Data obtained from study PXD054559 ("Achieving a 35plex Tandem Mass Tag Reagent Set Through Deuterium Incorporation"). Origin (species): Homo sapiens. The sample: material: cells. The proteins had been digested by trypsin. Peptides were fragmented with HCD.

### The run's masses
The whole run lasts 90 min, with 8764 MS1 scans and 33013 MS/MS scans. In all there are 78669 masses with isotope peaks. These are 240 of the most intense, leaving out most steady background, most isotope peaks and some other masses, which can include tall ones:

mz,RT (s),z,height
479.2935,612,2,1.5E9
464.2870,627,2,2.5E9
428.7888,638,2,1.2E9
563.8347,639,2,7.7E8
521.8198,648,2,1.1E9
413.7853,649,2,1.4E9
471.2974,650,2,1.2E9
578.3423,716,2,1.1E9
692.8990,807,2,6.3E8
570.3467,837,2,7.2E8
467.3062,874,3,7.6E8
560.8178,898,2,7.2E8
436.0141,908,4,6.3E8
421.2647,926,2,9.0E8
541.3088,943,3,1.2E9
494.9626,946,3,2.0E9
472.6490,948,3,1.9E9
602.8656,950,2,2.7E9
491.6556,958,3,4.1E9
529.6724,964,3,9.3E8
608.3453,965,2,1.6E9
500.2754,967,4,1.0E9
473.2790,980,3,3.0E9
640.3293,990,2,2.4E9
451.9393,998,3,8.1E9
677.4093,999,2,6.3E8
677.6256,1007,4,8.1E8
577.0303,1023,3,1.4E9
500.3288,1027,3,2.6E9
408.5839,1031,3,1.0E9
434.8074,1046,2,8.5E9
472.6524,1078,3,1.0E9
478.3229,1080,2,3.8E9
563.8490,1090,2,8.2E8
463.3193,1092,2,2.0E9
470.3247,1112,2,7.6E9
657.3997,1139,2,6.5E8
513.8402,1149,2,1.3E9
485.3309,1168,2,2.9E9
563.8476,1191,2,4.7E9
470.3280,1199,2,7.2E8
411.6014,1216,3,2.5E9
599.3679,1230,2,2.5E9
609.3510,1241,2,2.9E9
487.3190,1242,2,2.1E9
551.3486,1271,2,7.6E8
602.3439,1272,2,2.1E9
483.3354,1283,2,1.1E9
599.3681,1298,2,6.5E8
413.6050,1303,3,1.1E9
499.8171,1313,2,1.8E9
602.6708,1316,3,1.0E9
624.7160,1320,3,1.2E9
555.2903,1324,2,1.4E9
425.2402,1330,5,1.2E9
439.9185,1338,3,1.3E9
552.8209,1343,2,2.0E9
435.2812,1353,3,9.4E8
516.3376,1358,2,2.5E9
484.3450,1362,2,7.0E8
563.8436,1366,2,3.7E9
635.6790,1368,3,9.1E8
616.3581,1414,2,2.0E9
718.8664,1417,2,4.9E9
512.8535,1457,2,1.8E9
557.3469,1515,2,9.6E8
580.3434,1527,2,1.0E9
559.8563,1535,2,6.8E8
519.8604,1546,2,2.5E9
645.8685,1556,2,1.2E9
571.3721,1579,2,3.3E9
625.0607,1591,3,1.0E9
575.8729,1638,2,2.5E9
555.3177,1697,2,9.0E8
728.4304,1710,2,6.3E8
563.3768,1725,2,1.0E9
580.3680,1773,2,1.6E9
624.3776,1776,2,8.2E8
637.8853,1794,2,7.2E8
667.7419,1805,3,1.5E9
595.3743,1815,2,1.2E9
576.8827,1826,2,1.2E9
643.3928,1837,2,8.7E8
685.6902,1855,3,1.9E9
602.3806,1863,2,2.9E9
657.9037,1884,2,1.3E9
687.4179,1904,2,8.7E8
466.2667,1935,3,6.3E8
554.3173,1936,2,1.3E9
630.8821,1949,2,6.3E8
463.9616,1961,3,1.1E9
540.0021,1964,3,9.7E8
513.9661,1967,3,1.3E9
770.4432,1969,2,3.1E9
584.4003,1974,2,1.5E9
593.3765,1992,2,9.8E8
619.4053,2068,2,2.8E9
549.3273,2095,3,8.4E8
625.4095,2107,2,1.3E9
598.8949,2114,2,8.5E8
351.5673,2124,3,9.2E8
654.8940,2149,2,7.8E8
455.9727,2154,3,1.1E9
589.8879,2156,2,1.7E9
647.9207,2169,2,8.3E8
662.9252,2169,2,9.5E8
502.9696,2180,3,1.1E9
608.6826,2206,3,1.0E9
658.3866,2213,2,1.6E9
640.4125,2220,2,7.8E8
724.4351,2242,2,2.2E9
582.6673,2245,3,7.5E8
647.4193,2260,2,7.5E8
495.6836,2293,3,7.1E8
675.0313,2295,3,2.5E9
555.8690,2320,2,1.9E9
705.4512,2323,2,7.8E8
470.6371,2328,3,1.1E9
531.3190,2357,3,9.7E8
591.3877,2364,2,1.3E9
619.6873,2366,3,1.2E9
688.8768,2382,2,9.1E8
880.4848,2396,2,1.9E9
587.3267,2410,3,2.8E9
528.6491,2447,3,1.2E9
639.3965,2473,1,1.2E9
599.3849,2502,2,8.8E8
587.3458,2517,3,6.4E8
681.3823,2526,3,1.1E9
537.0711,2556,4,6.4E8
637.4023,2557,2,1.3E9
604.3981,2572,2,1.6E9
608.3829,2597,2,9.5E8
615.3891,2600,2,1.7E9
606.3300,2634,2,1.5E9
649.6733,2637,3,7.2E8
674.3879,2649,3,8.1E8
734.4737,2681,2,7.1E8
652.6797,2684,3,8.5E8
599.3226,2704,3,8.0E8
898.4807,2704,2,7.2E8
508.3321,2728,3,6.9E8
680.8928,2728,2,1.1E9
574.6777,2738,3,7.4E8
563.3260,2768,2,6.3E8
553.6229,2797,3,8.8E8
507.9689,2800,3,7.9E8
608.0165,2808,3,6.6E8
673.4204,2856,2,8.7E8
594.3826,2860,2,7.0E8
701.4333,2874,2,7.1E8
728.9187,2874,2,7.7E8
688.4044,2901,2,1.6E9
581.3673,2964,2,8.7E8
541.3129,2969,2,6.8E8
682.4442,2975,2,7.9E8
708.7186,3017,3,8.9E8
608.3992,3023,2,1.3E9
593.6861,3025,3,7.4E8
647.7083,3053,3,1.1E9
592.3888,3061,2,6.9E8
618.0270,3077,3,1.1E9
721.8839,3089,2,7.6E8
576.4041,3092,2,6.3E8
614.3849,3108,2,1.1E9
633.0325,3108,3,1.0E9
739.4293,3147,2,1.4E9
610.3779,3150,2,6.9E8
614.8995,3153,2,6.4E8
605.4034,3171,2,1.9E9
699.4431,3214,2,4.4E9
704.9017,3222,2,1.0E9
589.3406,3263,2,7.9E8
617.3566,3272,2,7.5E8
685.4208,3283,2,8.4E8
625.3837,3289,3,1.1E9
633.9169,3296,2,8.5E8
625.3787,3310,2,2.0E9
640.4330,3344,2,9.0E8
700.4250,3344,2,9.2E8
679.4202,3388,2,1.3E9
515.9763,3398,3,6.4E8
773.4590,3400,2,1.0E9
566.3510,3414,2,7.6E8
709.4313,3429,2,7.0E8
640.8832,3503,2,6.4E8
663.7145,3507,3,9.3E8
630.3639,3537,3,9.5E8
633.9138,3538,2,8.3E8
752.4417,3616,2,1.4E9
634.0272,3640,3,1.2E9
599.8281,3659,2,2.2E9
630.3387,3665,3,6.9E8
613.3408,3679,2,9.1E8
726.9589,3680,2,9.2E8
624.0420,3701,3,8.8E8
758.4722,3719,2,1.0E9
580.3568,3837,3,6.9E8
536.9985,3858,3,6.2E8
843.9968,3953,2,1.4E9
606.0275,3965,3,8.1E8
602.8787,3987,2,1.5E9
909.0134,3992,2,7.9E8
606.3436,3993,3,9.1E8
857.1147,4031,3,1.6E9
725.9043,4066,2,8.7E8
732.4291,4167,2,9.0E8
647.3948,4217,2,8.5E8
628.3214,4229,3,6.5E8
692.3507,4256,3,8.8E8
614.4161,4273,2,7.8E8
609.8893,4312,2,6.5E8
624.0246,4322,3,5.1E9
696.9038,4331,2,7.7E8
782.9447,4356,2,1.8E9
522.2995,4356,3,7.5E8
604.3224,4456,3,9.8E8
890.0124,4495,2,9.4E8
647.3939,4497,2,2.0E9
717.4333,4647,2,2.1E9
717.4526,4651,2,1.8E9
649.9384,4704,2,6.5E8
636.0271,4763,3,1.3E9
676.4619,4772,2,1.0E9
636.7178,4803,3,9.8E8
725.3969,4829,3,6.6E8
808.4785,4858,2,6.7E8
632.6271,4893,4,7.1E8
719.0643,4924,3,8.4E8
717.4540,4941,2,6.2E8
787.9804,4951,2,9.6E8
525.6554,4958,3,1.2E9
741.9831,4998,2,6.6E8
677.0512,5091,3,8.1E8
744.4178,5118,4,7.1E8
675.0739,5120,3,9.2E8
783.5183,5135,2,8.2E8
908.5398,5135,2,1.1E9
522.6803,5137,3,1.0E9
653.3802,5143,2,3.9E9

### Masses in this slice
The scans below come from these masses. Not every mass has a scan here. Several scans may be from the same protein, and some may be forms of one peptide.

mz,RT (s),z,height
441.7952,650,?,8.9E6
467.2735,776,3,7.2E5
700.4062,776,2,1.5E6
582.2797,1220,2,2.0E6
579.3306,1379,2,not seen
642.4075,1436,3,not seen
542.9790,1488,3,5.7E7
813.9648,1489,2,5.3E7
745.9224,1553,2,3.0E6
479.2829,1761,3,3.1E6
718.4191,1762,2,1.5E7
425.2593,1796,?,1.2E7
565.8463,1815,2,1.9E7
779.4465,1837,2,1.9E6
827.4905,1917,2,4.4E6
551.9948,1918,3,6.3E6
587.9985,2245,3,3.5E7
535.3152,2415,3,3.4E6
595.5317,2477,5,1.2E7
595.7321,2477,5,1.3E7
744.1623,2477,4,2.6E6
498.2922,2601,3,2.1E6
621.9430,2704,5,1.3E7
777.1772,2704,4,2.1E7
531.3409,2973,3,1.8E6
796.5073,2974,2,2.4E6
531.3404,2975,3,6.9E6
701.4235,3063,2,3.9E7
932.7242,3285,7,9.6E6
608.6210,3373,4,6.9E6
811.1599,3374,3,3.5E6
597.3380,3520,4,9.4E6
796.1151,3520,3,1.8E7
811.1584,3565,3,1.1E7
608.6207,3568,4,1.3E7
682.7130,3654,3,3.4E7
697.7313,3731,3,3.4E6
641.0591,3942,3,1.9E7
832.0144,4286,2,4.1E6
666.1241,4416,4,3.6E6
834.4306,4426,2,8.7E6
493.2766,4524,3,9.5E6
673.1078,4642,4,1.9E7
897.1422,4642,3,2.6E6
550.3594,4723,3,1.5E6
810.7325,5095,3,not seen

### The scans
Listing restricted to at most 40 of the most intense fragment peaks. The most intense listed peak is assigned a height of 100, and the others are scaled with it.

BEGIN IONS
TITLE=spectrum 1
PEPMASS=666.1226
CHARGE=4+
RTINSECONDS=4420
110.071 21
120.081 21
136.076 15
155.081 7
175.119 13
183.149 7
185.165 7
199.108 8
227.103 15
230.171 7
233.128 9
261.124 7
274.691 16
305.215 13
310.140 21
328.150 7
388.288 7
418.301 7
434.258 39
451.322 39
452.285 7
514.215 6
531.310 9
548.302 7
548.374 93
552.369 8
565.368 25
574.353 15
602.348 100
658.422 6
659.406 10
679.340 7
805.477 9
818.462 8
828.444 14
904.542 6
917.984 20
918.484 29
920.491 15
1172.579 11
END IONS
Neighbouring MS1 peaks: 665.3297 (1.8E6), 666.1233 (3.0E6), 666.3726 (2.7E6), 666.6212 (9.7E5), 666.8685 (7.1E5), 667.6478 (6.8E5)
Fragment ions:
- 451.32: y1+ +K(+304.21)
- 548.37: y2+ +P
- 274.69: y2++
- 805.48: y4+ +EQ
- 904.54: y5+ +V
- 434.26: b1+ +(+304.21)-E
- 531.31: b2+ +P
- 602.35: b3+ +A
- 828.44: b5+ +PE
- 1172.58: b9+
- 658.42: y3-H2O+
- 659.41: y3-NH3+
- 574.35: a3+
- 155.08: int GP
- 199.11: int PE-CO
- 227.10: int PE
- 233.13: int PY-CO
- 261.12: int PY
- 310.14: int PET-H2O
- 328.15: int PET
- 514.22: int PETAD
- 136.08: Imm-Y
- 305.22: tag ion
Assignment: (+304.21)-EPAPETADGPYLVIVEQPK(+304.21)
Match probability: 99%
Close rivals: none found
Protein: Nuclear factor NF-kappa-B p100 subunit (NFKB2, Q00653)

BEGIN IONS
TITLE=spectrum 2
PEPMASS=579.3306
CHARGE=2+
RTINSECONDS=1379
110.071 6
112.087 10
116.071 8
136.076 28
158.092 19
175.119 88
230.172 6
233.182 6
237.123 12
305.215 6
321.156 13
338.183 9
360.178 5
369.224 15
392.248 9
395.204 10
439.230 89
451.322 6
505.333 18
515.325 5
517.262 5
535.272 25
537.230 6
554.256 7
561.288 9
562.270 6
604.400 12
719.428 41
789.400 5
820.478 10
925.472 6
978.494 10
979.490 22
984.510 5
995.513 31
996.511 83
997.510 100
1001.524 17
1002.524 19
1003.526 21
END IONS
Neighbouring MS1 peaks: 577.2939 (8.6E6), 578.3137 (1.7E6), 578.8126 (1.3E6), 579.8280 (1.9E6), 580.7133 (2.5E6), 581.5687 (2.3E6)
Fragment ions:
- 175.12: y1+ +R
- 338.18: y2+ +Y
- 439.23: y3+ +T
- 554.26: y4+ +D
- 392.25: b1+ +(+304.21)-S
- 505.33: b2+ +L
- 604.40: b3+ +V
- 719.43: b4+ +D
- 820.48: b5+ +T
- 158.09: y1-NH3+
- 321.16: y2-NH3+
- 537.23: y4-NH3+
- 112.09: Imm-R-NH3
- 136.08: Imm-Y
- 305.22: tag ion
Assignment: (+304.21)-SLVDTYR
Match probability: 99%
Close rivals: none found
Protein: Nuclear factor NF-kappa-B p100 subunit (NFKB2, Q00653)

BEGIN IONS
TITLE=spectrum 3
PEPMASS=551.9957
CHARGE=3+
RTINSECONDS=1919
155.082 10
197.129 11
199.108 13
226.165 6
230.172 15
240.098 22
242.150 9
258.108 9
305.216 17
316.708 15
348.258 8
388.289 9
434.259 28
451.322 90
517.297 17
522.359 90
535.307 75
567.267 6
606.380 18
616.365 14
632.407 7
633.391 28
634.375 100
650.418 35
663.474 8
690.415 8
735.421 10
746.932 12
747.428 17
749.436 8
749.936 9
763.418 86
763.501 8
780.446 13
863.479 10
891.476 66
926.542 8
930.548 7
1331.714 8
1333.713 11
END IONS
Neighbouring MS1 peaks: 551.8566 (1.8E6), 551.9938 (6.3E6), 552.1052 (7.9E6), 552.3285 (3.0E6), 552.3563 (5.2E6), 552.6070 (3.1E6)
Fragment ions:
- 451.32: y1+ +K(+304.21)
- 226.17: y1++
- 522.36: y2+ +A
- 650.42: y3+ +Q
- 763.50: y4+ +L
- 434.26: b1+ +(+304.21)-E
- 535.31: b2+ +T
- 634.38: b3+ +V
- 763.42: b4+ +E
- 891.48: b5+ +Q
- 632.41: y3-H2O+
- 633.39: y3-NH3+
- 517.30: b2-H2O+
- 616.37: b3-H2O+
- 606.38: a3+
- 735.42: a4+
- 863.48: a5+
- 240.10: int EQ-H2O
- 242.15: int QL
- 258.11: int EQ
- 305.22: tag ion
Assignment: (+304.21)-ETVEQLQAK(+304.21)
Match probability: 99%
Close rivals: none found
Protein: Protein FAM76B (FAM76B, Q5HYJ3)

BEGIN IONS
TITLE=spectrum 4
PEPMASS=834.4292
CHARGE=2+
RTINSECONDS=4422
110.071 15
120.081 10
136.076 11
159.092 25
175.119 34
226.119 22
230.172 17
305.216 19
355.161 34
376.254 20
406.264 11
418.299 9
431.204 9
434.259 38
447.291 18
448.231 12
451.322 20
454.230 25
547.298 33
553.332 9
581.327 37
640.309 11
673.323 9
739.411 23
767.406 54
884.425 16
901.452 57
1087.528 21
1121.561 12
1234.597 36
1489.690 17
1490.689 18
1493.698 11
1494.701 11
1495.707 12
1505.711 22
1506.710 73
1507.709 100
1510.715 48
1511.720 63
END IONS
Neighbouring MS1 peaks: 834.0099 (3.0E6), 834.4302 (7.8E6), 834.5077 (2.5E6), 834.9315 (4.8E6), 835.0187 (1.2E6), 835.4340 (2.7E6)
Fragment ions:
- 175.12: y1+ +R
- 448.23: y3+ +WS
- 547.30: y4+ +V
- 901.45: y7+ +PQE
- 1087.53: y8+ +W
- 1234.60: y9+ +F
- 434.26: b1+ +(+304.21)-E
- 581.33: b2+ +F
- 767.41: b3+ +W
- 1121.56: b6+ +PQE
- 431.20: y3-NH3+
- 884.43: y7-NH3+
- 406.26: a1+
- 553.33: a2+
- 739.41: a3+
- 226.12: int PQ
- 355.16: int PQE
- 454.23: int PQEV
- 640.31: int PQEVW
- 120.08: Imm-F
- 159.09: Imm-W
- 305.22: tag ion
Assignment: (+304.21)-EFWPQEVWSR
Match probability: 99%
Close rivals: none found
Protein: Squalene synthase (FDFT1, P37268)

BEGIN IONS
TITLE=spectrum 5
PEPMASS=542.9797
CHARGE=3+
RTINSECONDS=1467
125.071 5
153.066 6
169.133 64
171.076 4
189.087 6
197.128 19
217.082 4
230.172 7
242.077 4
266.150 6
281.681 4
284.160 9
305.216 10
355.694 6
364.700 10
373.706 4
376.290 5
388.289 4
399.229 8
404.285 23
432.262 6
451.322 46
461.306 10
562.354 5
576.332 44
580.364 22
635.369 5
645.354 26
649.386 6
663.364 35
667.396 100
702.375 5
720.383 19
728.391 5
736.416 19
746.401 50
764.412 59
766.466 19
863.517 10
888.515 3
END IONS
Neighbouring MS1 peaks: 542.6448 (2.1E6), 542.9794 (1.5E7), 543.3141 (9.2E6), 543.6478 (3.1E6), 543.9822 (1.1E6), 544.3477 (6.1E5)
Fragment ions:
- 451.32: y1+ +K(+304.21)
- 580.36: y2+ +E
- 667.40: y3+ +S
- 766.47: y4+ +V
- 863.52: y5+ +P
- 432.26: y5++
- 404.29: b1+ +(+304.21)-V
- 461.31: b2+ +G
- 576.33: b3+ +D
- 663.36: b4+ +S
- 764.41: b5+ +T
- 562.35: y2-H2O+
- 281.68: y2-H2O++
- 649.39: y3-H2O+
- 645.35: b4-H2O+
- 746.40: b5-H2O+
- 376.29: a1+
- 635.37: a4+
- 736.42: a5+
- 169.13: int PV-CO
- 171.08: int ST-H2O
- 189.09: int ST
- 197.13: int PV
- 217.08: int SE
- 266.15: int PVS-H2O
- 284.16: int PVS
- 305.22: tag ion
Assignment: (+304.21)-VGDSTPVSEK(+304.21)
Match probability: 99%
Close rivals: none found
Protein: Golgi reassembly-stacking protein 2 (GORASP2, Q9H8Y8)

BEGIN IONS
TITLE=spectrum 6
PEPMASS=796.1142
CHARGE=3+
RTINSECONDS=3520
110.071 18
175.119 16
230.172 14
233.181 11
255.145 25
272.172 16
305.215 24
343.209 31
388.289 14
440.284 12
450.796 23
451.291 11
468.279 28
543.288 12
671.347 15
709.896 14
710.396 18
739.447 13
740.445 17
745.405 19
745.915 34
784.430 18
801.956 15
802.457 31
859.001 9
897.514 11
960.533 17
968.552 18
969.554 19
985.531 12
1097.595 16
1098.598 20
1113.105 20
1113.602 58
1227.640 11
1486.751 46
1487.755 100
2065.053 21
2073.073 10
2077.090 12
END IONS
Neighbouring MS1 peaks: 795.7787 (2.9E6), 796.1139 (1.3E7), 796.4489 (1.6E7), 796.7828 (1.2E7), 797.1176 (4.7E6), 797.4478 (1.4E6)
Fragment ions:
- 175.12: y1+ +R
- 272.17: y2+ +P
- 343.21: y3+ +A
- 543.29: y5+ +AE
- 671.35: y6+ +Q
- 784.43: y7+ +L
- 897.51: y8+ +L
- 968.55: y9+ +A
- 1097.60: y10+ +E
- 1486.75: y13+ +PYE
- 468.28: b1+ +(+304.21)-Y
- 450.80: b2++ +K(+304.21)
- 709.90: b6++
- 745.41: b7++ +A
- 801.96: b8++ +L
- 255.15: y2-NH3+
- 440.28: a1+
- 305.22: tag ion
- 710.40: b6++ 13C
- 969.55: y9+ 13C
- 1098.60: y10+ 13C
Assignment: (+304.21)-YK(+304.21)PYEEALLQAEAPR
Match probability: 99%
Close rivals: none found
Protein: Spliceosome associated factor 3, U4/U6 recycling protein (SART3, Q15020)

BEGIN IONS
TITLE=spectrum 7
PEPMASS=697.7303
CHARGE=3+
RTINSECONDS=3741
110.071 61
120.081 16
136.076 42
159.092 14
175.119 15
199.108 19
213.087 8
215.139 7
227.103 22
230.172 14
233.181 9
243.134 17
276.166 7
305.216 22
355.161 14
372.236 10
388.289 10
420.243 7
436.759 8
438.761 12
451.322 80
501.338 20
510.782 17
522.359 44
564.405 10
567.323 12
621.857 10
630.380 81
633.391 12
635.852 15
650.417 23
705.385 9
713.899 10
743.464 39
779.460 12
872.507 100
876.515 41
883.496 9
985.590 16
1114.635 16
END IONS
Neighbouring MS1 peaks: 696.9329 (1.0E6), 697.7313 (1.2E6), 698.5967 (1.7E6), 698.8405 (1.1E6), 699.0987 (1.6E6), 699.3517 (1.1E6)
Fragment ions:
- 451.32: y1+ +K(+304.21)
- 522.36: y2+ +A
- 650.42: y3+ +Q
- 779.46: y4+ +E
- 876.52: y5+ +P
- 438.76: y5++
- 501.34: b2+ +(+304.21)-PV
- 630.38: b3+ +E
- 743.46: b4+ +I
- 872.51: b5+ +E
- 985.59: b6+ +I
- 1114.64: b7+ +E
- 633.39: y3-NH3+
- 199.11: int TP
- 215.14: int EI-CO
- 227.10: int PE
- 243.13: int EI
- 355.16: int PEQ
- 305.22: tag ion
Assignment: (+304.21)-PVEIEIETPEQAK(+304.21)
Match probability: 99%
Close rivals: none found
Protein: DNA repair protein complementing XP-C cells (XPC, Q01831)

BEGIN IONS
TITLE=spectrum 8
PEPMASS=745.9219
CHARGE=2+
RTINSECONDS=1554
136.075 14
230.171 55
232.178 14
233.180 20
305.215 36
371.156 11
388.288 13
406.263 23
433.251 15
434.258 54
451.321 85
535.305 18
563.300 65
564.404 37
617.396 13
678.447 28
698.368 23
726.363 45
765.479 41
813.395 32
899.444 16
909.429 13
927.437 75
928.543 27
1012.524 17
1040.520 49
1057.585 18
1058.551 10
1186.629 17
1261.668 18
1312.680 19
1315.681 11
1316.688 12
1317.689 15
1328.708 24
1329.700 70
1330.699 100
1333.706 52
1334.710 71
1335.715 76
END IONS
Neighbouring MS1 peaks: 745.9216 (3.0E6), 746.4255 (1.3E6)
Fragment ions:
- 451.32: y1+ +K(+304.21)
- 564.40: y2+ +L
- 678.45: y3+ +N
- 765.48: y4+ +S
- 928.54: y5+ +Y
- 1057.59: y6+ +E
- 434.26: b1+ +(+304.21)-E
- 563.30: b2+ +E
- 726.36: b3+ +Y
- 813.40: b4+ +S
- 927.44: b5+ +N
- 1040.52: b6+ +L
- 909.43: b5-H2O+
- 406.26: a1+
- 535.31: a2+
- 698.37: a3+
- 899.44: a5+
- 1012.52: a6+
- 136.08: Imm-Y
- 305.22: tag ion
Assignment: (+304.21)-EEYSNLK(+304.21)
Match probability: 99%
Close rivals: none found
Protein: Attractin (ATRN, O75882)

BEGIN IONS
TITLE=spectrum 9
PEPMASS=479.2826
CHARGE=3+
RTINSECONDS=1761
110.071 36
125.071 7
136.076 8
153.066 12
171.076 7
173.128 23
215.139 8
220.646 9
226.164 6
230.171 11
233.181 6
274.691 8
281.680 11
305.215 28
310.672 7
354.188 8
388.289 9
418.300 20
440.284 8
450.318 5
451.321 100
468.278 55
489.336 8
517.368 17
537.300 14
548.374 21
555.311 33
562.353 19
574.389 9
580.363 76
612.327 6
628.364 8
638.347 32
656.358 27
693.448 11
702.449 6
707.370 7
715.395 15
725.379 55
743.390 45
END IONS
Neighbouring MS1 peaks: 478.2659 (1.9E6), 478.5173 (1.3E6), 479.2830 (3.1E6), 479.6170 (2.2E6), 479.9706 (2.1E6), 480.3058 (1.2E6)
Fragment ions:
- 451.32: y1+ +K(+304.21)
- 226.16: y1++
- 580.36: y2+ +E
- 693.45: y3+ +L
- 468.28: b1+ +(+304.21)-Y
- 555.31: b2+ +S
- 656.36: b3+ +T
- 743.39: b4+ +S
- 562.35: y2-H2O+
- 281.68: y2-H2O++
- 537.30: b2-H2O+
- 638.35: b3-H2O+
- 725.38: b4-H2O+
- 440.28: a1+
- 628.36: a3+
- 715.40: a4+
- 136.08: Imm-Y
- 305.22: tag ion
Assignment: (+304.21)-YSTSLEK(+304.21)
Match probability: 99%
Close rivals: none found
Protein: Spliceosome associated factor 3, U4/U6 recycling protein (SART3, Q15020)

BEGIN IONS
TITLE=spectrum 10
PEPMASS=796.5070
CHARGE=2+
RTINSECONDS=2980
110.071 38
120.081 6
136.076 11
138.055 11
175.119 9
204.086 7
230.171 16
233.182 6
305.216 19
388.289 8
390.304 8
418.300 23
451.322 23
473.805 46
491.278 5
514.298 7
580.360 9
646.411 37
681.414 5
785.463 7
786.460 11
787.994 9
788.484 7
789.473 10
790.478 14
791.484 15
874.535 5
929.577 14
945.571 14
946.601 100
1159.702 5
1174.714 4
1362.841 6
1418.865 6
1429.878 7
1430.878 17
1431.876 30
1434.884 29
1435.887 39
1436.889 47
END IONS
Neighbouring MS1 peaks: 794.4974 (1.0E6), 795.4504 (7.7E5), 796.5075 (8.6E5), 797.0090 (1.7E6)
Fragment ions:
- 451.32: y1+ +K(+304.21)
- 580.36: y2+ +E
- 946.60: y5+ +PIR
- 473.81: y5++
- 1174.71: y7+ +LD
- 418.30: b1+ +(+304.21)-L
- 646.41: b3+ +LD
- 929.58: y5-NH3+
- 390.30: a1+
- 787.99: precursor-NH3++
- 305.22: tag ion
Assignment: (+304.21)-LLDPIREK(+304.21)
Match probability: 90%
Close rivals: none found
Protein: Tyrosine--tRNA ligase, cytoplasmic (YARS1, P54577)

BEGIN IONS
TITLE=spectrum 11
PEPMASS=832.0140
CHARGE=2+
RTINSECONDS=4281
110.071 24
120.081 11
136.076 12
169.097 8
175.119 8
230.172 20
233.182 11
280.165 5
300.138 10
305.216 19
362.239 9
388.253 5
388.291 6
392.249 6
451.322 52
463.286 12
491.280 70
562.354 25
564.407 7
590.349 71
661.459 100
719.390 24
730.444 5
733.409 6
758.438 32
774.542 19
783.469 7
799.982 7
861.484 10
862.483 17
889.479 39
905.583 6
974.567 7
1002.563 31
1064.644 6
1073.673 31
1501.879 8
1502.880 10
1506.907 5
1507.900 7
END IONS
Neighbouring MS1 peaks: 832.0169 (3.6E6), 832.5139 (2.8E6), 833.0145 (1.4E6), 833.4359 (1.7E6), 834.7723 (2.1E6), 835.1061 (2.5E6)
Fragment ions:
- 451.32: y1+ +K(+304.21)
- 564.41: y2+ +L
- 661.46: y3+ +P
- 774.54: y4+ +L
- 905.58: y5+ +M
- 1073.67: y7+ +PA
- 362.24: b1+ +(+304.21)-G
- 491.28: b2+ +E
- 590.35: b3+ +V
- 758.44: b5+ +PA
- 889.48: b6+ +M
- 1002.56: b7+ +L
- 463.29: a2+
- 562.35: a3+
- 730.44: a5+
- 861.48: a6+
- 974.57: a7+
- 169.10: int PA
- 300.14: int PAM
- 305.22: tag ion
Assignment: (+304.21)-GEVPAMLPLK(+304.21)
Match probability: 99%
Close rivals: none found
Protein: Transmembrane protein 223 (TMEM223, A0PJW6)

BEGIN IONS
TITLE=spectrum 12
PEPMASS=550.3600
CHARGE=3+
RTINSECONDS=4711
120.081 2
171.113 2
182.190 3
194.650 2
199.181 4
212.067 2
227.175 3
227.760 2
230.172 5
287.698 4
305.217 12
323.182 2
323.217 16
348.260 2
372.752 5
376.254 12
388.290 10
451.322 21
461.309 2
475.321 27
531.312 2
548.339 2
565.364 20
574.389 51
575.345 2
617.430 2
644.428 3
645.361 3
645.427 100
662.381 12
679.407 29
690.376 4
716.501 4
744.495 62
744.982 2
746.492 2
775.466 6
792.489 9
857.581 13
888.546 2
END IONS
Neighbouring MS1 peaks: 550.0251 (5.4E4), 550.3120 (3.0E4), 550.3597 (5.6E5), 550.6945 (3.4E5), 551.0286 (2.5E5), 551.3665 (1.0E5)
Fragment ions:
- 451.32: y1+ +K(+304.21)
- 565.36: y2+ +N
- 679.41: y3+ +N
- 792.49: y4+ +L
- 376.25: b1+ +(+304.21)-A
- 475.32: b2+ +V
- 574.39: b3+ +V
- 645.43: b4+ +A
- 744.50: b5+ +V
- 857.58: b6+ +L
- 548.34: y2-NH3+
- 662.38: y3-NH3+
- 775.47: y4-NH3+
- 888.55: y5-NH3+
- 348.26: a1+
- 617.43: a4+
- 716.50: a5+
- 171.11: int VA
- 199.18: int LL-CO
- 227.18: int LL
- 305.22: tag ion
Assignment: (+304.21)-AVVAVLLNNK(+304.21)
Match probability: 99%
Close rivals: none found
Protein: TGF-beta-activated kinase 1 and MAP3K7-binding protein 1 (TAB1, Q15750)

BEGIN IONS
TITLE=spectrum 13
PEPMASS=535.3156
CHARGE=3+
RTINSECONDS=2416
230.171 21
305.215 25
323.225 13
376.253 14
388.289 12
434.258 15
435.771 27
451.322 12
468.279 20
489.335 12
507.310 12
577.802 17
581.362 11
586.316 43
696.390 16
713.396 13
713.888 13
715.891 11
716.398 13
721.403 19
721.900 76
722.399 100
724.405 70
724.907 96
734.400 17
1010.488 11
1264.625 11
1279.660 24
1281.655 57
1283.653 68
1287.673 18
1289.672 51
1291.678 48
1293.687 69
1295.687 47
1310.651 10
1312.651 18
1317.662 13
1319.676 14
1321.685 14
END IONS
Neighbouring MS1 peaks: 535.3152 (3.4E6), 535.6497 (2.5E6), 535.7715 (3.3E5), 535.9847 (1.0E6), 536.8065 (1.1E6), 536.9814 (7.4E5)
Fragment ions: no ion series assigned
Assignment: no peptide assigned

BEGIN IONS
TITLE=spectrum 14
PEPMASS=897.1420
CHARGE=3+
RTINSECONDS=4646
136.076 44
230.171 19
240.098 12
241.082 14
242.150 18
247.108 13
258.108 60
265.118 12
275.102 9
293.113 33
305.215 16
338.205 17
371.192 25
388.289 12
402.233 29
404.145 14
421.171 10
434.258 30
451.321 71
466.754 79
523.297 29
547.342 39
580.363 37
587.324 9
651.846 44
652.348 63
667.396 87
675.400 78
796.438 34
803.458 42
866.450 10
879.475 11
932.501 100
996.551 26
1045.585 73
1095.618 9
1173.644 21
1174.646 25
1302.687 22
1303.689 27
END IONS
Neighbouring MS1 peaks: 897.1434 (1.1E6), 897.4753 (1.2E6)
Fragment ions:
- 451.32: y1+ +K(+304.21)
- 580.36: y2+ +E
- 667.40: y3+ +S
- 796.44: y4+ +E
- 996.55: y6+ +VT
- 1095.62: y7+ +V
- 434.26: b1+ +(+304.21)-E
- 547.34: b2+ +L
- 675.40: b3+ +Q
- 803.46: b4+ +Q
- 932.50: b5+ +E
- 1045.59: b6+ +L
- 1173.64: b7+ +Q
- 1302.69: b8+ +E
- 240.10: int QE-H2O
- 242.15: int LQ
- 258.11: int QE
- 265.12: int EY-CO
- 275.10: int EY-H2O
- 293.11: int EY
- 371.19: int QEL
- 421.17: int QEY
- 136.08: Imm-Y
- 305.22: tag ion
- 1174.65: b7+ 13C
- 1303.69: b8+ 13C
Assignment: (+304.21)-ELQQELQEYEVVTESEK(+304.21)
Match probability: 99%
Close rivals: none found
Protein: Synapse-associated protein 1 (SYAP1, Q96A49)

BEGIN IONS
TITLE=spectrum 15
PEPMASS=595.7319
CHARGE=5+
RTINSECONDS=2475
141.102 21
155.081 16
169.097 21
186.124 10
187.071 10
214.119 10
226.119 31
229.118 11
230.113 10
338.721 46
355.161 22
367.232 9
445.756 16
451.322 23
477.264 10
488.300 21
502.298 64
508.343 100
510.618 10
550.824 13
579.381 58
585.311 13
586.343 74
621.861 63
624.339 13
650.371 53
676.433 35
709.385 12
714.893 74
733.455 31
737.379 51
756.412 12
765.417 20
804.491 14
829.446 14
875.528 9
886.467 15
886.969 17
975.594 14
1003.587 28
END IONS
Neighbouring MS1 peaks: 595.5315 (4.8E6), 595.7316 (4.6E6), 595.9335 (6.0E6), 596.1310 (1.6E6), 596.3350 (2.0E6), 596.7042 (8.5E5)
Fragment ions:
- 451.32: y1+ +K(+304.21)
- 508.34: y2+ +G
- 579.38: y3+ +A
- 676.43: y4+ +P
- 338.72: y4++
- 733.46: y5+ +G
- 367.23: y5++
- 804.49: y6+ +A
- 875.53: y7+ +A
- 445.76: b5++
- 1003.59: b6+ +I
- 502.30: b6++
- 550.82: b7++ +P
- 586.34: b8++ +A
- 621.86: b9++ +A
- 650.37: b10++ +G
- 714.89: b11++ +E
- 765.42: b12++ +T
- 829.45: b13++ +Q
- 886.47: b14++ +N
- 756.41: b12-H2O++
- 975.59: a6+
- 141.10: int PA-CO
- 155.08: int GP
- 169.10: int PA
- 186.12: int NV-CO
- 187.07: int GE
- 214.12: int NV
- 226.12: int AGP
- 229.12: int VE
- 230.11: int TQ
- 886.97: b14++ 13C
Assignment: (+304.21)-RVENSIPAAGETQNVEVAAGPAGK(+304.21) via the M+1 peak
Match probability: 98%
Close rivals: none found
Protein: Spliceosome associated factor 3, U4/U6 recycling protein (SART3, Q15020)

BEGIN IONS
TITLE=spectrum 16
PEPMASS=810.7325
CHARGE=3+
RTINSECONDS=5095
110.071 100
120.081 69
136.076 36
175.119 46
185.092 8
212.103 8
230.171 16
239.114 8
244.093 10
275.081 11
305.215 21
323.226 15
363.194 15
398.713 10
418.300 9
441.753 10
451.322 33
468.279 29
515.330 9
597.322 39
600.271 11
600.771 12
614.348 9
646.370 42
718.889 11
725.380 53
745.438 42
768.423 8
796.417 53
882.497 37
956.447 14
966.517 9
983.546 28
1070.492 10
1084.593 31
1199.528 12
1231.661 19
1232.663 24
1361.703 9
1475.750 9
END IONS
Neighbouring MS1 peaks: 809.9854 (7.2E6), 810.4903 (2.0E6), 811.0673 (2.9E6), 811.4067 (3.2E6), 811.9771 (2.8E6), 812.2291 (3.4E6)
Fragment ions:
- 175.12: y1+ +R
- 515.33: y4+ +NLL
- 646.37: y5+ +M
- 745.44: y6+ +V
- 882.50: y7+ +H
- 441.75: y7++
- 983.55: y8+ +T
- 1084.59: y9+ +T
- 1231.66: y10+ +F
- 468.28: b1+ +(+304.21)-Y
- 597.32: b2+ +E
- 725.38: b3+ +Q
- 796.42: b4+ +A
- 956.45: b5+ +C(+57.02)
- 1070.49: b6+ +N
- 1199.53: b7+ +E
- 966.52: y8-NH3+
- 768.42: a4+
- 239.11: int TH
- 244.09: int NE
- 275.08: int C(+57.02)N
- 110.07: Imm-H
- 120.08: Imm-F
- 136.08: Imm-Y
- 305.22: tag ion
- 1232.66: y10+ 13C
Assignment: (+304.21)-YEQAC(+57.02)NEFTTHVMNLLR
Match probability: 99%
Close rivals: none found
Protein: Pre-B-cell leukemia transcription factor 1 (PBX1, P40424) (or a close relative)

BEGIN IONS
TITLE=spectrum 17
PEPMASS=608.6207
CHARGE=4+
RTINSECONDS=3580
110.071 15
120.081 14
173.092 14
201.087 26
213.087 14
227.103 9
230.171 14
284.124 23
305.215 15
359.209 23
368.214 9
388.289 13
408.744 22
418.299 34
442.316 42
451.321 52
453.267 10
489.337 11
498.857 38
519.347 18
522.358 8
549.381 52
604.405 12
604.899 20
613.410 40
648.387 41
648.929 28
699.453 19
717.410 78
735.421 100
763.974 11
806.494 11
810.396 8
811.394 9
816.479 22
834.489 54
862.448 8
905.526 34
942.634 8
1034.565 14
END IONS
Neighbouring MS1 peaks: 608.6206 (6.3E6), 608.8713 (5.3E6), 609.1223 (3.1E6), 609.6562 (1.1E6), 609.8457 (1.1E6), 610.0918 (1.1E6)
Fragment ions:
- 451.32: y1+ +K(+304.21)
- 442.32: y2++ +K(+304.21)
- 498.86: y3++ +I
- 549.38: y4++ +T
- 613.41: y5++ +Q
- 648.93: y6++ +A
- 699.45: y7++ +T
- 763.97: y8++ +E
- 418.30: b1+ +(+304.21)-I
- 519.35: b2+ +T
- 648.39: b3+ +E
- 735.42: b4+ +S
- 834.49: b5+ +V
- 905.53: b6+ +A
- 1034.57: b7+ +E
- 604.41: y5-H2O++
- 604.90: y5-NH3++
- 717.41: b4-H2O+
- 816.48: b5-H2O+
- 806.49: a5+
- 173.09: int TA
- 201.09: int AE
- 305.22: tag ion
Assignment: (+304.21)-ITESVAETAQTIK(+304.21)K(+304.21)
Match probability: 99%
Close rivals: none found
Protein: Synapse-associated protein 1 (SYAP1, Q96A49)

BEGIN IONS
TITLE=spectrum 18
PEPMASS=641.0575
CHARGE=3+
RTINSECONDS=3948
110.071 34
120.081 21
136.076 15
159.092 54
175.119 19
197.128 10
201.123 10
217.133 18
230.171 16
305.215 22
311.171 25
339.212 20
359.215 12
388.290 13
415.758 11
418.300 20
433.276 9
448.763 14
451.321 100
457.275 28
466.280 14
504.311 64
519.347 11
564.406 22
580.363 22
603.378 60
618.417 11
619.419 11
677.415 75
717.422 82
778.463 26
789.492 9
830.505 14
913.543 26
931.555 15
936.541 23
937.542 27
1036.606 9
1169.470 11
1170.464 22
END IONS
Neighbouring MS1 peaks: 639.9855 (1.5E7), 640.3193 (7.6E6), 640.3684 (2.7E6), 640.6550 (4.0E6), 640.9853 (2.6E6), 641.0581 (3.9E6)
Fragment ions:
- 451.32: y1+ +K(+304.21)
- 580.36: y2+ +E
- 677.42: y3+ +P
- 339.21: y3++
- 778.46: y4+ +T
- 433.28: b2+ +(+304.21)-GA
- 504.31: b3+ +A
- 603.38: b4+ +V
- 717.42: b5+ +N
- 830.51: b6+ +L
- 931.56: b7+ +T
- 913.54: b7-H2O+
- 201.12: int VT
- 305.22: tag ion
Assignment: (+304.21)-GAAVNLTLVTPEK(+304.21)
Match probability: 99%
Close rivals: none found
Protein: Mitochondrial glutamate carrier 1 (SLC25A22, Q9H936) (or a close relative)

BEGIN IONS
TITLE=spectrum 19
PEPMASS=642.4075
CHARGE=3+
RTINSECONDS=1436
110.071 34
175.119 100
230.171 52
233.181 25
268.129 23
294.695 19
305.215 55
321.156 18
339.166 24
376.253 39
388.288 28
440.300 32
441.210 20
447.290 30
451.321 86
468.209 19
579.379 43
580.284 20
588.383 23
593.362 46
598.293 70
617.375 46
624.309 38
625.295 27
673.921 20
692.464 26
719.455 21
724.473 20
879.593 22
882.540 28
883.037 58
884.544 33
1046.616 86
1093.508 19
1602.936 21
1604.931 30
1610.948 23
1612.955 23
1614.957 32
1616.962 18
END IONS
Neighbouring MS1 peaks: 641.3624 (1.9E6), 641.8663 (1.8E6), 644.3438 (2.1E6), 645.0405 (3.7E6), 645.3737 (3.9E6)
Fragment ions:
- 451.32: y1+ +K(+304.21)
- 579.38: y2+ +Q
- 692.46: y3+ +I
- 1046.62: y6+ +PEQ
- 376.25: b1+ +(+304.21)-A
- 447.29: b2+ +A
- 879.59: b3+ +K(+304.21)
- 440.30: b3++
- 617.38: b6++ +PEQ
- 673.92: b7++ +I
- 305.22: tag ion
Assignment: (+304.21)-AAK(+304.21)PEQIQK(+304.21)
Match probability: 99%
Close rivals: none found
Protein: Serine/threonine-protein kinase VRK1 (VRK1, Q99986)

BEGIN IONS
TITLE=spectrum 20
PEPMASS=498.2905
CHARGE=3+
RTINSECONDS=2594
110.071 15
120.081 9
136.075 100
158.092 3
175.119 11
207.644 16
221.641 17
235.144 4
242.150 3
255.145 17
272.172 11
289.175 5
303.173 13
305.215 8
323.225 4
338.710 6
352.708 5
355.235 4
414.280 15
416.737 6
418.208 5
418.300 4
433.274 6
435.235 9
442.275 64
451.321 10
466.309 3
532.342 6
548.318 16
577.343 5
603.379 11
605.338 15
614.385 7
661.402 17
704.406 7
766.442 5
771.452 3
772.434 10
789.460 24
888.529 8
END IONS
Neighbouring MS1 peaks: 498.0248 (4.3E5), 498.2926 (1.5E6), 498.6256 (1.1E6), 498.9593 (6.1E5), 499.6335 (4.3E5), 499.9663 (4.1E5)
Fragment ions:
- 175.12: y1+ +R
- 272.17: y2+ +P
- 435.24: y3+ +Y
- 548.32: y4+ +L
- 661.40: y5+ +L
- 789.46: y6+ +Q
- 888.53: y7+ +V
- 442.28: b1+ +(+304.21)-H
- 221.64: b1++
- 605.34: b2+ +Y
- 303.17: b2++
- 704.41: b3+ +V
- 352.71: b3++
- 416.74: b4++ +Q
- 158.09: y1-NH3+
- 255.15: y2-NH3+
- 418.21: y3-NH3+
- 772.43: y6-NH3+
- 414.28: a1+
- 577.34: a2+
- 242.15: int QL
- 355.24: int QLL
- 110.07: Imm-H
- 136.08: Imm-Y
- 305.22: tag ion
Assignment: (+304.21)-HYVQLLYPR
Match probability: 99%
Close rivals: none found
Protein: BEN domain-containing protein 3 (BEND3, Q5T5X7)

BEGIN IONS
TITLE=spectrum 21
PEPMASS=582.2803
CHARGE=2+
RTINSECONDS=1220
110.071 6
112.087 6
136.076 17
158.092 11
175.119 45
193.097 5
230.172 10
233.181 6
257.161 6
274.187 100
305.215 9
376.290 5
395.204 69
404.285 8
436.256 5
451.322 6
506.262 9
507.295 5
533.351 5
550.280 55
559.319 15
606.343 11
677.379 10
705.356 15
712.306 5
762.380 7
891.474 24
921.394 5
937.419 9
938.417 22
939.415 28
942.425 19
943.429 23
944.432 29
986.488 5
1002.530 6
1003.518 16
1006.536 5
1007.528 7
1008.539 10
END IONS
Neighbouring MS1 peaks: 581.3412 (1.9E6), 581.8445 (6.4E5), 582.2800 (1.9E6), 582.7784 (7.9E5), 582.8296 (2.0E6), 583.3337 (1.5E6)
Fragment ions:
- 175.12: y1+ +R
- 395.20: y3+ +GY
- 436.26: b1+ +(+304.21)-M
- 507.30: b2+ +A
- 158.09: y1-NH3+
- 705.36: b4-CH4SO+
- 762.38: b5-CH4SO+
- 550.28: precursor-CH4SO++
- 112.09: Imm-R-NH3
- 136.08: Imm-Y
- 305.22: tag ion
Assignment: (+304.21)-MAM(+15.99)DGYR
Match probability: 90%
Close rivals: (+304.21)-M(+15.99)AMDGYR, probability 10%
Protein: General transcription factor 3C polypeptide 3 (GTF3C3, Q9Y5Q9)

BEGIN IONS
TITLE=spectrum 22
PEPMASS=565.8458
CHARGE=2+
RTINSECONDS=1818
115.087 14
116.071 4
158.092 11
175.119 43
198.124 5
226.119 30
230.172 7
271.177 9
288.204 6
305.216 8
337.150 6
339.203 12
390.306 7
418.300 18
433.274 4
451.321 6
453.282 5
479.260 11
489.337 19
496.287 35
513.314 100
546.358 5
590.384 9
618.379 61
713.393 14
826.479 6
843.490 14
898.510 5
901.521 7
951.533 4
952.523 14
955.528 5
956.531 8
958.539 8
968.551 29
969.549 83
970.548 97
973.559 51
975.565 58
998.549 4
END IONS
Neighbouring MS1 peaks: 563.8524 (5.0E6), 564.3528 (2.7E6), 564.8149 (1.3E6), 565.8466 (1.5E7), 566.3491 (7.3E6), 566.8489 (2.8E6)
Fragment ions:
- 175.12: y1+ +R
- 288.20: y2+ +L
- 513.31: y4+ +PQ
- 713.39: y6+ +AE
- 418.30: b1+ +(+304.21)-L
- 489.34: b2+ +A
- 618.38: b3+ +E
- 843.49: b5+ +PQ
- 158.09: y1-NH3+
- 271.18: y2-NH3+
- 496.29: y4-NH3+
- 390.31: a1+
- 590.38: a3+
- 198.12: int PQ-CO
- 226.12: int PQ
- 339.20: int PQL
- 305.22: tag ion
Assignment: (+304.21)-LAEPQLR
Match probability: 99%
Close rivals: none found
Protein: DNA repair protein complementing XP-C cells (XPC, Q01831)

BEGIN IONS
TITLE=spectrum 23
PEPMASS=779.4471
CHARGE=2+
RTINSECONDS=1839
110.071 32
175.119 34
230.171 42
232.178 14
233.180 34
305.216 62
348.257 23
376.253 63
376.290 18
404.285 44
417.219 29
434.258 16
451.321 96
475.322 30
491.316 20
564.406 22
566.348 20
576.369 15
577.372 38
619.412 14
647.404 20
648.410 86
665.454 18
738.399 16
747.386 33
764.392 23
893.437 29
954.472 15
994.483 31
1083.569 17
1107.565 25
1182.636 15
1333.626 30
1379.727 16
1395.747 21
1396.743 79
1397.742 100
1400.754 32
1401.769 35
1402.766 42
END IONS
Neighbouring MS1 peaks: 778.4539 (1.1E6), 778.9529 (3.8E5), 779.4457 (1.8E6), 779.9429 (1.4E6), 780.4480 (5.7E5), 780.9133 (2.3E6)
Fragment ions:
- 451.32: y1+ +K(+304.21)
- 564.41: y2+ +L
- 665.45: y3+ +T
- 1083.57: y6+ +C(+57.02)EE
- 1182.64: y7+ +V
- 376.25: b1+ +(+304.21)-A
- 475.32: b2+ +V
- 764.39: b4+ +C(+57.02)E
- 893.44: b5+ +E
- 994.48: b6+ +T
- 1107.57: b7+ +L
- 348.26: a1+
- 305.22: tag ion
Assignment: (+304.21)-AVC(+57.02)EETLK(+304.21)
Match probability: 99%
Close rivals: none found
Protein: Citramalyl-CoA lyase, mitochondrial (CLYBL, Q8N0X4)

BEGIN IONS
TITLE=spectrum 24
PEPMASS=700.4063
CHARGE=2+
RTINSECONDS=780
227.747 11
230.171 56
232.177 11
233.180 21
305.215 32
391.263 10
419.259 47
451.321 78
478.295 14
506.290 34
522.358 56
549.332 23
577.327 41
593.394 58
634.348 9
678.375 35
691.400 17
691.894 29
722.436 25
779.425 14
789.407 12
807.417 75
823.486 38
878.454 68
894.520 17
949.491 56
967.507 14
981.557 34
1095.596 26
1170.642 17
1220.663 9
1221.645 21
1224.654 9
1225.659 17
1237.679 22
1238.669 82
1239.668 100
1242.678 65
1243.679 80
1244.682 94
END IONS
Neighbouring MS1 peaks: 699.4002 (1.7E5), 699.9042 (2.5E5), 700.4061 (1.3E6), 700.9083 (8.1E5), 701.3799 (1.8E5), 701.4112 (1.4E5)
Fragment ions:
- 451.32: y1+ +K(+304.21)
- 522.36: y2+ +A
- 593.39: y3+ +A
- 722.44: y4+ +E
- 823.49: y5+ +T
- 894.52: y6+ +A
- 981.56: y7+ +S
- 419.26: b1+ +(+304.21)-N
- 506.29: b2+ +S
- 577.33: b3+ +A
- 678.38: b4+ +T
- 807.42: b5+ +E
- 878.45: b6+ +A
- 949.49: b7+ +A
- 789.41: b5-H2O+
- 391.26: a1+
- 478.30: a2+
- 549.33: a3+
- 779.43: a5+
- 691.40: precursor-H2O++
- 691.89: precursor-NH3++
- 305.22: tag ion
Assignment: (+304.21)-NSATEAAK(+304.21)
Match probability: 99%
Close rivals: none found
Protein: Exosome RNA helicase MTR4 (MTREX, P42285)

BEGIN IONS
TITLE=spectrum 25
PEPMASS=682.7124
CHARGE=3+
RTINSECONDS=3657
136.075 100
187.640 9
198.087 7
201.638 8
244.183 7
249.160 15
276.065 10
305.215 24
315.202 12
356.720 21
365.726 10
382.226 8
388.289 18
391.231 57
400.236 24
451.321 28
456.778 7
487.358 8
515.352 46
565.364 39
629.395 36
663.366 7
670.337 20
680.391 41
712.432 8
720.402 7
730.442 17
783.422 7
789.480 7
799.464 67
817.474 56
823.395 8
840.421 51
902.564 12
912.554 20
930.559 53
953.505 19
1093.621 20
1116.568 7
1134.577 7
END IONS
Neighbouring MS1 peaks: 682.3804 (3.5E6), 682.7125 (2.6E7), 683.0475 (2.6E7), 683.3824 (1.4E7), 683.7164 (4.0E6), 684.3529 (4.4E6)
Fragment ions:
- 451.32: y1+ +K(+304.21)
- 565.36: y2+ +N
- 680.39: y3+ +D
- 840.42: y4+ +C(+57.02)
- 953.51: y5+ +L
- 1116.57: y6+ +Y
- 515.35: b2+ +(+304.21)-PI
- 629.40: b3+ +N
- 730.44: b4+ +T
- 817.47: b5+ +S
- 930.56: b6+ +L
- 1093.62: b7+ +Y
- 663.37: y3-NH3+
- 823.40: y4-NH3+
- 712.43: b4-H2O+
- 799.46: b5-H2O+
- 912.55: b6-H2O+
- 487.36: a2+
- 789.48: a5+
- 902.56: a6+
- 276.07: int C(+57.02)D
- 136.08: Imm-Y
- 305.22: tag ion
Assignment: (+304.21)-PINTSLYLC(+57.02)DNK(+304.21)
Match probability: 99%
Close rivals: none found
Protein: Eukaryotic peptide chain release factor subunit 1 (ETF1, P62495)

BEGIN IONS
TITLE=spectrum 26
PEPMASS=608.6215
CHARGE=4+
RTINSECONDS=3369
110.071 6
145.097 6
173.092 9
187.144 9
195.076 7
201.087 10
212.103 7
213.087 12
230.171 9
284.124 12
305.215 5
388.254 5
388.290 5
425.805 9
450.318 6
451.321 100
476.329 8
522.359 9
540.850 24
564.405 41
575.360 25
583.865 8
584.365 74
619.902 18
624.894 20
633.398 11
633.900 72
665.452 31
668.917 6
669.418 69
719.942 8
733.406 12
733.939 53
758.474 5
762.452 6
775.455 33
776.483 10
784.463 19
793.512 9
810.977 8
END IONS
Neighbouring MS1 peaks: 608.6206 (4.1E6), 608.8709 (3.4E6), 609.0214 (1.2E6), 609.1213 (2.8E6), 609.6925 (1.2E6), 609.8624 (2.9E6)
Fragment ions:
- 451.32: y1+ +K(+304.21)
- 564.41: y2+ +I
- 665.45: y3+ +T
- 793.51: y4+ +Q
- 425.81: b2++ +(+304.21)-K(+304.21)I
- 476.33: b3++ +T
- 540.85: b4++ +E
- 584.37: b5++ +S
- 633.90: b6++ +V
- 669.42: b7++ +A
- 733.94: b8++ +E
- 784.46: b9++ +T
- 776.48: y4-NH3+
- 388.25: y4-H2O++
- 575.36: b5-H2O++
- 624.89: b6-H2O++
- 775.46: b9-H2O++
- 810.98: b10-H2O++
- 145.10: int TA-CO
- 173.09: int TA
- 201.09: int AE
- 305.22: tag ion
Assignment: (+304.21)-K(+304.21)ITESVAETAQTIK(+304.21)
Match probability: 99%
Close rivals: none found
Protein: Synapse-associated protein 1 (SYAP1, Q96A49)

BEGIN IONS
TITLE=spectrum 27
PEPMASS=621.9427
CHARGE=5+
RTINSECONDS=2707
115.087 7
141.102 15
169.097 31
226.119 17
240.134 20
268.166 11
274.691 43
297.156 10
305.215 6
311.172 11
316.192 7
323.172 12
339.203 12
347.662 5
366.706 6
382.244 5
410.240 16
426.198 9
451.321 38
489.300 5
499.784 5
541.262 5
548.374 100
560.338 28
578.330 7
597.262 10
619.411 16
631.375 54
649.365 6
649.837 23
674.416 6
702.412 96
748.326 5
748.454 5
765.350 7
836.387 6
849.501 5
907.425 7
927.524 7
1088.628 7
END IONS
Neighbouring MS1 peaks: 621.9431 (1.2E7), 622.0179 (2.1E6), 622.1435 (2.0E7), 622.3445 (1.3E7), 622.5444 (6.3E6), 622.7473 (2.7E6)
Fragment ions:
- 451.32: y1+ +K(+304.21)
- 548.37: y2+ +P
- 274.69: y2++
- 619.41: y3+ +A
- 748.45: y4+ +E
- 849.50: y5+ +T
- 1088.63: y8+ +PAA
- 489.30: b2+ +(+304.21)-PS
- 560.34: b3+ +A
- 631.38: b4+ +A
- 702.41: b5+ +A
- 927.52: b7+ +PQ
- 674.42: a5+
- 141.10: int AP-CO
- 169.10: int AP
- 226.12: int PQ
- 240.13: int AAP
- 268.17: int PAV
- 297.16: int APQ
- 311.17: int AAAP
- 339.20: int APAV
- 410.24: int PAVAA
- 426.20: int PQAE
- 541.26: int PAATEA
- 597.26: int PQAENG
- 305.22: tag ion
Assignment: (+304.21)-PSAAAPQAENGPAAAPAVAAPAATEAPK(+304.21)
Match probability: 90%
Close rivals: none found
Protein: Spliceosome associated factor 3, U4/U6 recycling protein (SART3, Q15020)

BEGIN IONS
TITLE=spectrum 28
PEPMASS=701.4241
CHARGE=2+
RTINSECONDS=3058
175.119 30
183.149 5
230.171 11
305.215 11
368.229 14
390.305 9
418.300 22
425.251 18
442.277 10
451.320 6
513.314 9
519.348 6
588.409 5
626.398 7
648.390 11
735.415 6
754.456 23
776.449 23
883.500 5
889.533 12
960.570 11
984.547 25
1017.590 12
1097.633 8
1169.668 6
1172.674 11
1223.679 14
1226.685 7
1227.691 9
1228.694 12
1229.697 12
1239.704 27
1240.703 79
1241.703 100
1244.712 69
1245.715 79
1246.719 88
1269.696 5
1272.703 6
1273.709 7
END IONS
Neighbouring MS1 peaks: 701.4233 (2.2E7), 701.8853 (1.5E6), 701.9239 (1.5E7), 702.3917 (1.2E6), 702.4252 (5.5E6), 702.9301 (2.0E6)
Fragment ions:
- 175.12: y1+ +R
- 442.28: y4+ +GPL
- 513.31: y5+ +A
- 626.40: y6+ +L
- 754.46: y7+ +Q
- 883.50: y8+ +E
- 984.55: y9+ +T
- 418.30: b1+ +(+304.21)-L
- 519.35: b2+ +T
- 648.39: b3+ +E
- 776.45: b4+ +Q
- 889.53: b5+ +L
- 960.57: b6+ +A
- 1017.59: b7+ +G
- 368.23: y3-NH3+
- 425.25: y4-NH3+
- 390.31: a1+
- 305.22: tag ion
Assignment: (+304.21)-LTEQLAGPLR
Match probability: 99%
Close rivals: none found
Protein: Exosome RNA helicase MTR4 (MTREX, P42285)

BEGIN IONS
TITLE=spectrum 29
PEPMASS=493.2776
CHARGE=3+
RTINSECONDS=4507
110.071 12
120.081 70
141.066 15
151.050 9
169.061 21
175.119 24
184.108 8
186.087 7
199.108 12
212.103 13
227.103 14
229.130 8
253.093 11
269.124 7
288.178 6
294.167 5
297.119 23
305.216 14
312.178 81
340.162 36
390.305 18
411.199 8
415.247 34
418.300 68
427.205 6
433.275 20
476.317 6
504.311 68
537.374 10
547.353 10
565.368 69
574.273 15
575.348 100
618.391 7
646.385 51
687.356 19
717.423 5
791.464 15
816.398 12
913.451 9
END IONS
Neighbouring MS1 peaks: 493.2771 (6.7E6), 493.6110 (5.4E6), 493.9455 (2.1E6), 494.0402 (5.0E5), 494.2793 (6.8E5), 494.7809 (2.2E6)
Fragment ions:
- 175.12: y1+ +R
- 312.18: y2+ +H
- 427.21: y3+ +D
- 574.27: y4+ +F
- 687.36: y5+ +L
- 816.40: y6+ +E
- 913.45: y7+ +P
- 418.30: b1+ +(+304.21)-L
- 565.37: b2+ +F
- 791.46: b4+ +PE
- 294.17: y2-H2O+
- 547.35: b2-H2O+
- 390.31: a1+
- 537.37: a2+
- 199.11: int PE-CO
- 227.10: int PE
- 253.09: int DH
- 110.07: Imm-H
- 120.08: Imm-F
- 305.22: tag ion
Assignment: (+304.21)-LFPELFDHR
Match probability: 99%
Close rivals: none found
Protein: BEN domain-containing protein 3 (BEND3, Q5T5X7)

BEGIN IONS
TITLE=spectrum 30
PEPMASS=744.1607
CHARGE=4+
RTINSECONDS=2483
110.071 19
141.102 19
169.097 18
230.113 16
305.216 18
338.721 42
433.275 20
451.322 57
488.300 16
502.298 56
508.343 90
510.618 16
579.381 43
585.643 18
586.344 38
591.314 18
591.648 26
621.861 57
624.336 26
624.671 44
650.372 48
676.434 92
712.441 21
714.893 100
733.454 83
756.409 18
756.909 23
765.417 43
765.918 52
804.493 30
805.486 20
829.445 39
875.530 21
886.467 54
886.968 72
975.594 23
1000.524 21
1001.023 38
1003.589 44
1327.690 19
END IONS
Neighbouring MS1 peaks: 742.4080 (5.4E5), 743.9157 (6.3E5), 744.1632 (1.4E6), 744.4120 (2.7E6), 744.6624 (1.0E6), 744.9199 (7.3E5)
Fragment ions:
- 451.32: y1+ +K(+304.21)
- 508.34: y2+ +G
- 579.38: y3+ +A
- 676.43: y4+ +P
- 338.72: y4++
- 733.45: y5+ +G
- 804.49: y6+ +A
- 875.53: y7+ +A
- 1003.59: b6+
- 502.30: b6++
- 586.34: b8++ +PA
- 621.86: b9++ +A
- 650.37: b10++ +G
- 714.89: b11++ +E
- 765.42: b12++ +T
- 829.45: b13++ +Q
- 886.47: b14++ +N
- 1000.52: b16++ +VE
- 756.41: b12-H2O++
- 756.91: b12-NH3++
- 975.59: a6+
- 141.10: int PA-CO
- 169.10: int PA
- 230.11: int TQ
- 305.22: tag ion
- 765.92: b12++ 13C
- 886.97: b14++ 13C
- 1001.02: b16++ 13C
Assignment: (+304.21)-RVENSIPAAGETQNVEVAAGPAGK(+304.21)
Match probability: 99%
Close rivals: none found
Protein: Spliceosome associated factor 3, U4/U6 recycling protein (SART3, Q15020)

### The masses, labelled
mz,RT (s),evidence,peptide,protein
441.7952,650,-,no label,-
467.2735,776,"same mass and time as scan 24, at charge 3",(+304.21)-NSATEAAK(+304.21),MTREX
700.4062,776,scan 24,(+304.21)-NSATEAAK(+304.21),MTREX
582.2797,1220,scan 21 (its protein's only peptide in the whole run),(+304.21)-MAM(+15.99)DGYR (site uncertain),GTF3C3 (rests on one peptide)
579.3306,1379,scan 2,(+304.21)-SLVDTYR,NFKB2
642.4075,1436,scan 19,(+304.21)-AAK(+304.21)PEQIQK(+304.21),VRK1
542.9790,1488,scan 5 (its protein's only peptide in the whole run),(+304.21)-VGDSTPVSEK(+304.21),GORASP2 (rests on one peptide)
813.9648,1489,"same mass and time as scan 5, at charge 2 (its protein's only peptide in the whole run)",(+304.21)-VGDSTPVSEK(+304.21),GORASP2 (rests on one peptide)
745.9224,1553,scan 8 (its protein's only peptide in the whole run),(+304.21)-EEYSNLK(+304.21),ATRN (rests on one peptide)
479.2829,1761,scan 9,(+304.21)-YSTSLEK(+304.21),SART3
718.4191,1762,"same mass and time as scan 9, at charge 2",(+304.21)-YSTSLEK(+304.21),SART3
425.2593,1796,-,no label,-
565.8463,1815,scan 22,(+304.21)-LAEPQLR,XPC
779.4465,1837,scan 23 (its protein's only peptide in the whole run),(+304.21)-AVC(+57.02)EETLK(+304.21),CLYBL (rests on one peptide)
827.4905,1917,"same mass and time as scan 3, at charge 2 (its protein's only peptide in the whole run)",(+304.21)-ETVEQLQAK(+304.21),FAM76B (rests on one peptide)
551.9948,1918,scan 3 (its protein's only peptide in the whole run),(+304.21)-ETVEQLQAK(+304.21),FAM76B (rests on one peptide)
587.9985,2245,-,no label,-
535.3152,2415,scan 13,no label,-
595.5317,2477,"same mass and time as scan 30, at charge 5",(+304.21)-RVENSIPAAGETQNVEVAAGPAGK(+304.21),SART3
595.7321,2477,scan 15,(+304.21)-RVENSIPAAGETQNVEVAAGPAGK(+304.21) via the M+1 peak,SART3
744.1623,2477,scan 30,(+304.21)-RVENSIPAAGETQNVEVAAGPAGK(+304.21),SART3
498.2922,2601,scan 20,(+304.21)-HYVQLLYPR,BEND3
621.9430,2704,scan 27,(+304.21)-PSAAAPQAENGPAAAPAVAAPAATEAPK(+304.21),SART3
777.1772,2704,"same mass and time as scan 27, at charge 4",(+304.21)-PSAAAPQAENGPAAAPAVAAPAATEAPK(+304.21),SART3
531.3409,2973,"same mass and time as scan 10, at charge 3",(+304.21)-LLDPIREK(+304.21),YARS1
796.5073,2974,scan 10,(+304.21)-LLDPIREK(+304.21),YARS1
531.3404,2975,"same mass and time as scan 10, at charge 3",(+304.21)-LLDPIREK(+304.21),YARS1
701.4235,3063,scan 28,(+304.21)-LTEQLAGPLR,MTREX
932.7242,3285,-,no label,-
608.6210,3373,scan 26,(+304.21)-K(+304.21)ITESVAETAQTIK(+304.21),SYAP1
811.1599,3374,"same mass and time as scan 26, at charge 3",(+304.21)-K(+304.21)ITESVAETAQTIK(+304.21),SYAP1
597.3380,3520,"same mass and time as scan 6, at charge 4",(+304.21)-YK(+304.21)PYEEALLQAEAPR,SART3
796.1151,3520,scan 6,(+304.21)-YK(+304.21)PYEEALLQAEAPR,SART3
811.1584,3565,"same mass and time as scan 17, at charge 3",(+304.21)-ITESVAETAQTIK(+304.21)K(+304.21),SYAP1
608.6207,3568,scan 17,(+304.21)-ITESVAETAQTIK(+304.21)K(+304.21),SYAP1
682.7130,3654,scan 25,(+304.21)-PINTSLYLC(+57.02)DNK(+304.21),ETF1
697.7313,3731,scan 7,(+304.21)-PVEIEIETPEQAK(+304.21),XPC
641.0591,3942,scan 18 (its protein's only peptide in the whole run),(+304.21)-GAAVNLTLVTPEK(+304.21),SLC25A22 (or a close relative) (rests on one peptide)
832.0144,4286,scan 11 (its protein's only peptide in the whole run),(+304.21)-GEVPAMLPLK(+304.21),TMEM223 (rests on one peptide)
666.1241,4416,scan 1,(+304.21)-EPAPETADGPYLVIVEQPK(+304.21),NFKB2
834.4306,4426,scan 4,(+304.21)-EFWPQEVWSR,FDFT1
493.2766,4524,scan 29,(+304.21)-LFPELFDHR,BEND3
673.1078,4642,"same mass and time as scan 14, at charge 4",(+304.21)-ELQQELQEYEVVTESEK(+304.21),SYAP1
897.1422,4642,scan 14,(+304.21)-ELQQELQEYEVVTESEK(+304.21),SYAP1
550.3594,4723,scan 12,(+304.21)-AVVAVLLNNK(+304.21),TAB1
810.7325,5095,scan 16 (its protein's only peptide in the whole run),(+304.21)-YEQAC(+57.02)NEFTTHVMNLLR,PBX1 (or a close relative) (rests on one peptide)

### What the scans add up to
- Scans 1 and 2: 2 peptides of Nuclear factor NF-kappa-B p100 subunit (NFKB2, Q00653). These scans cover residues 29-47 and 802-808 of its 900 residues.
- Scans 6, 9, 15, 27 and 30: 4 peptides of Spliceosome associated factor 3, U4/U6 recycling protein (SART3, Q15020). These scans cover residues 295-309, 646-669, 794-800 and 923-950 of its 963 residues.
- Scans 7 and 22: 2 peptides of DNA repair protein complementing XP-C cells (XPC, Q01831). These scans cover residues 162-174 and 719-725 of its 940 residues.
- Scans 14, 17 and 26: 3 peptides of Synapse-associated protein 1 (SYAP1, Q96A49). These scans cover residues 71-85 and 319-335 of its 352 residues.
- Scans 20 and 29: 2 peptides of BEN domain-containing protein 3 (BEND3, Q5T5X7). These scans cover residues 418-426 and 616-624 of its 828 residues.
- Scans 24 and 28: 2 peptides of Exosome RNA helicase MTR4 (MTREX, P42285). These scans cover residues 709-716 and 924-933 of its 1042 residues.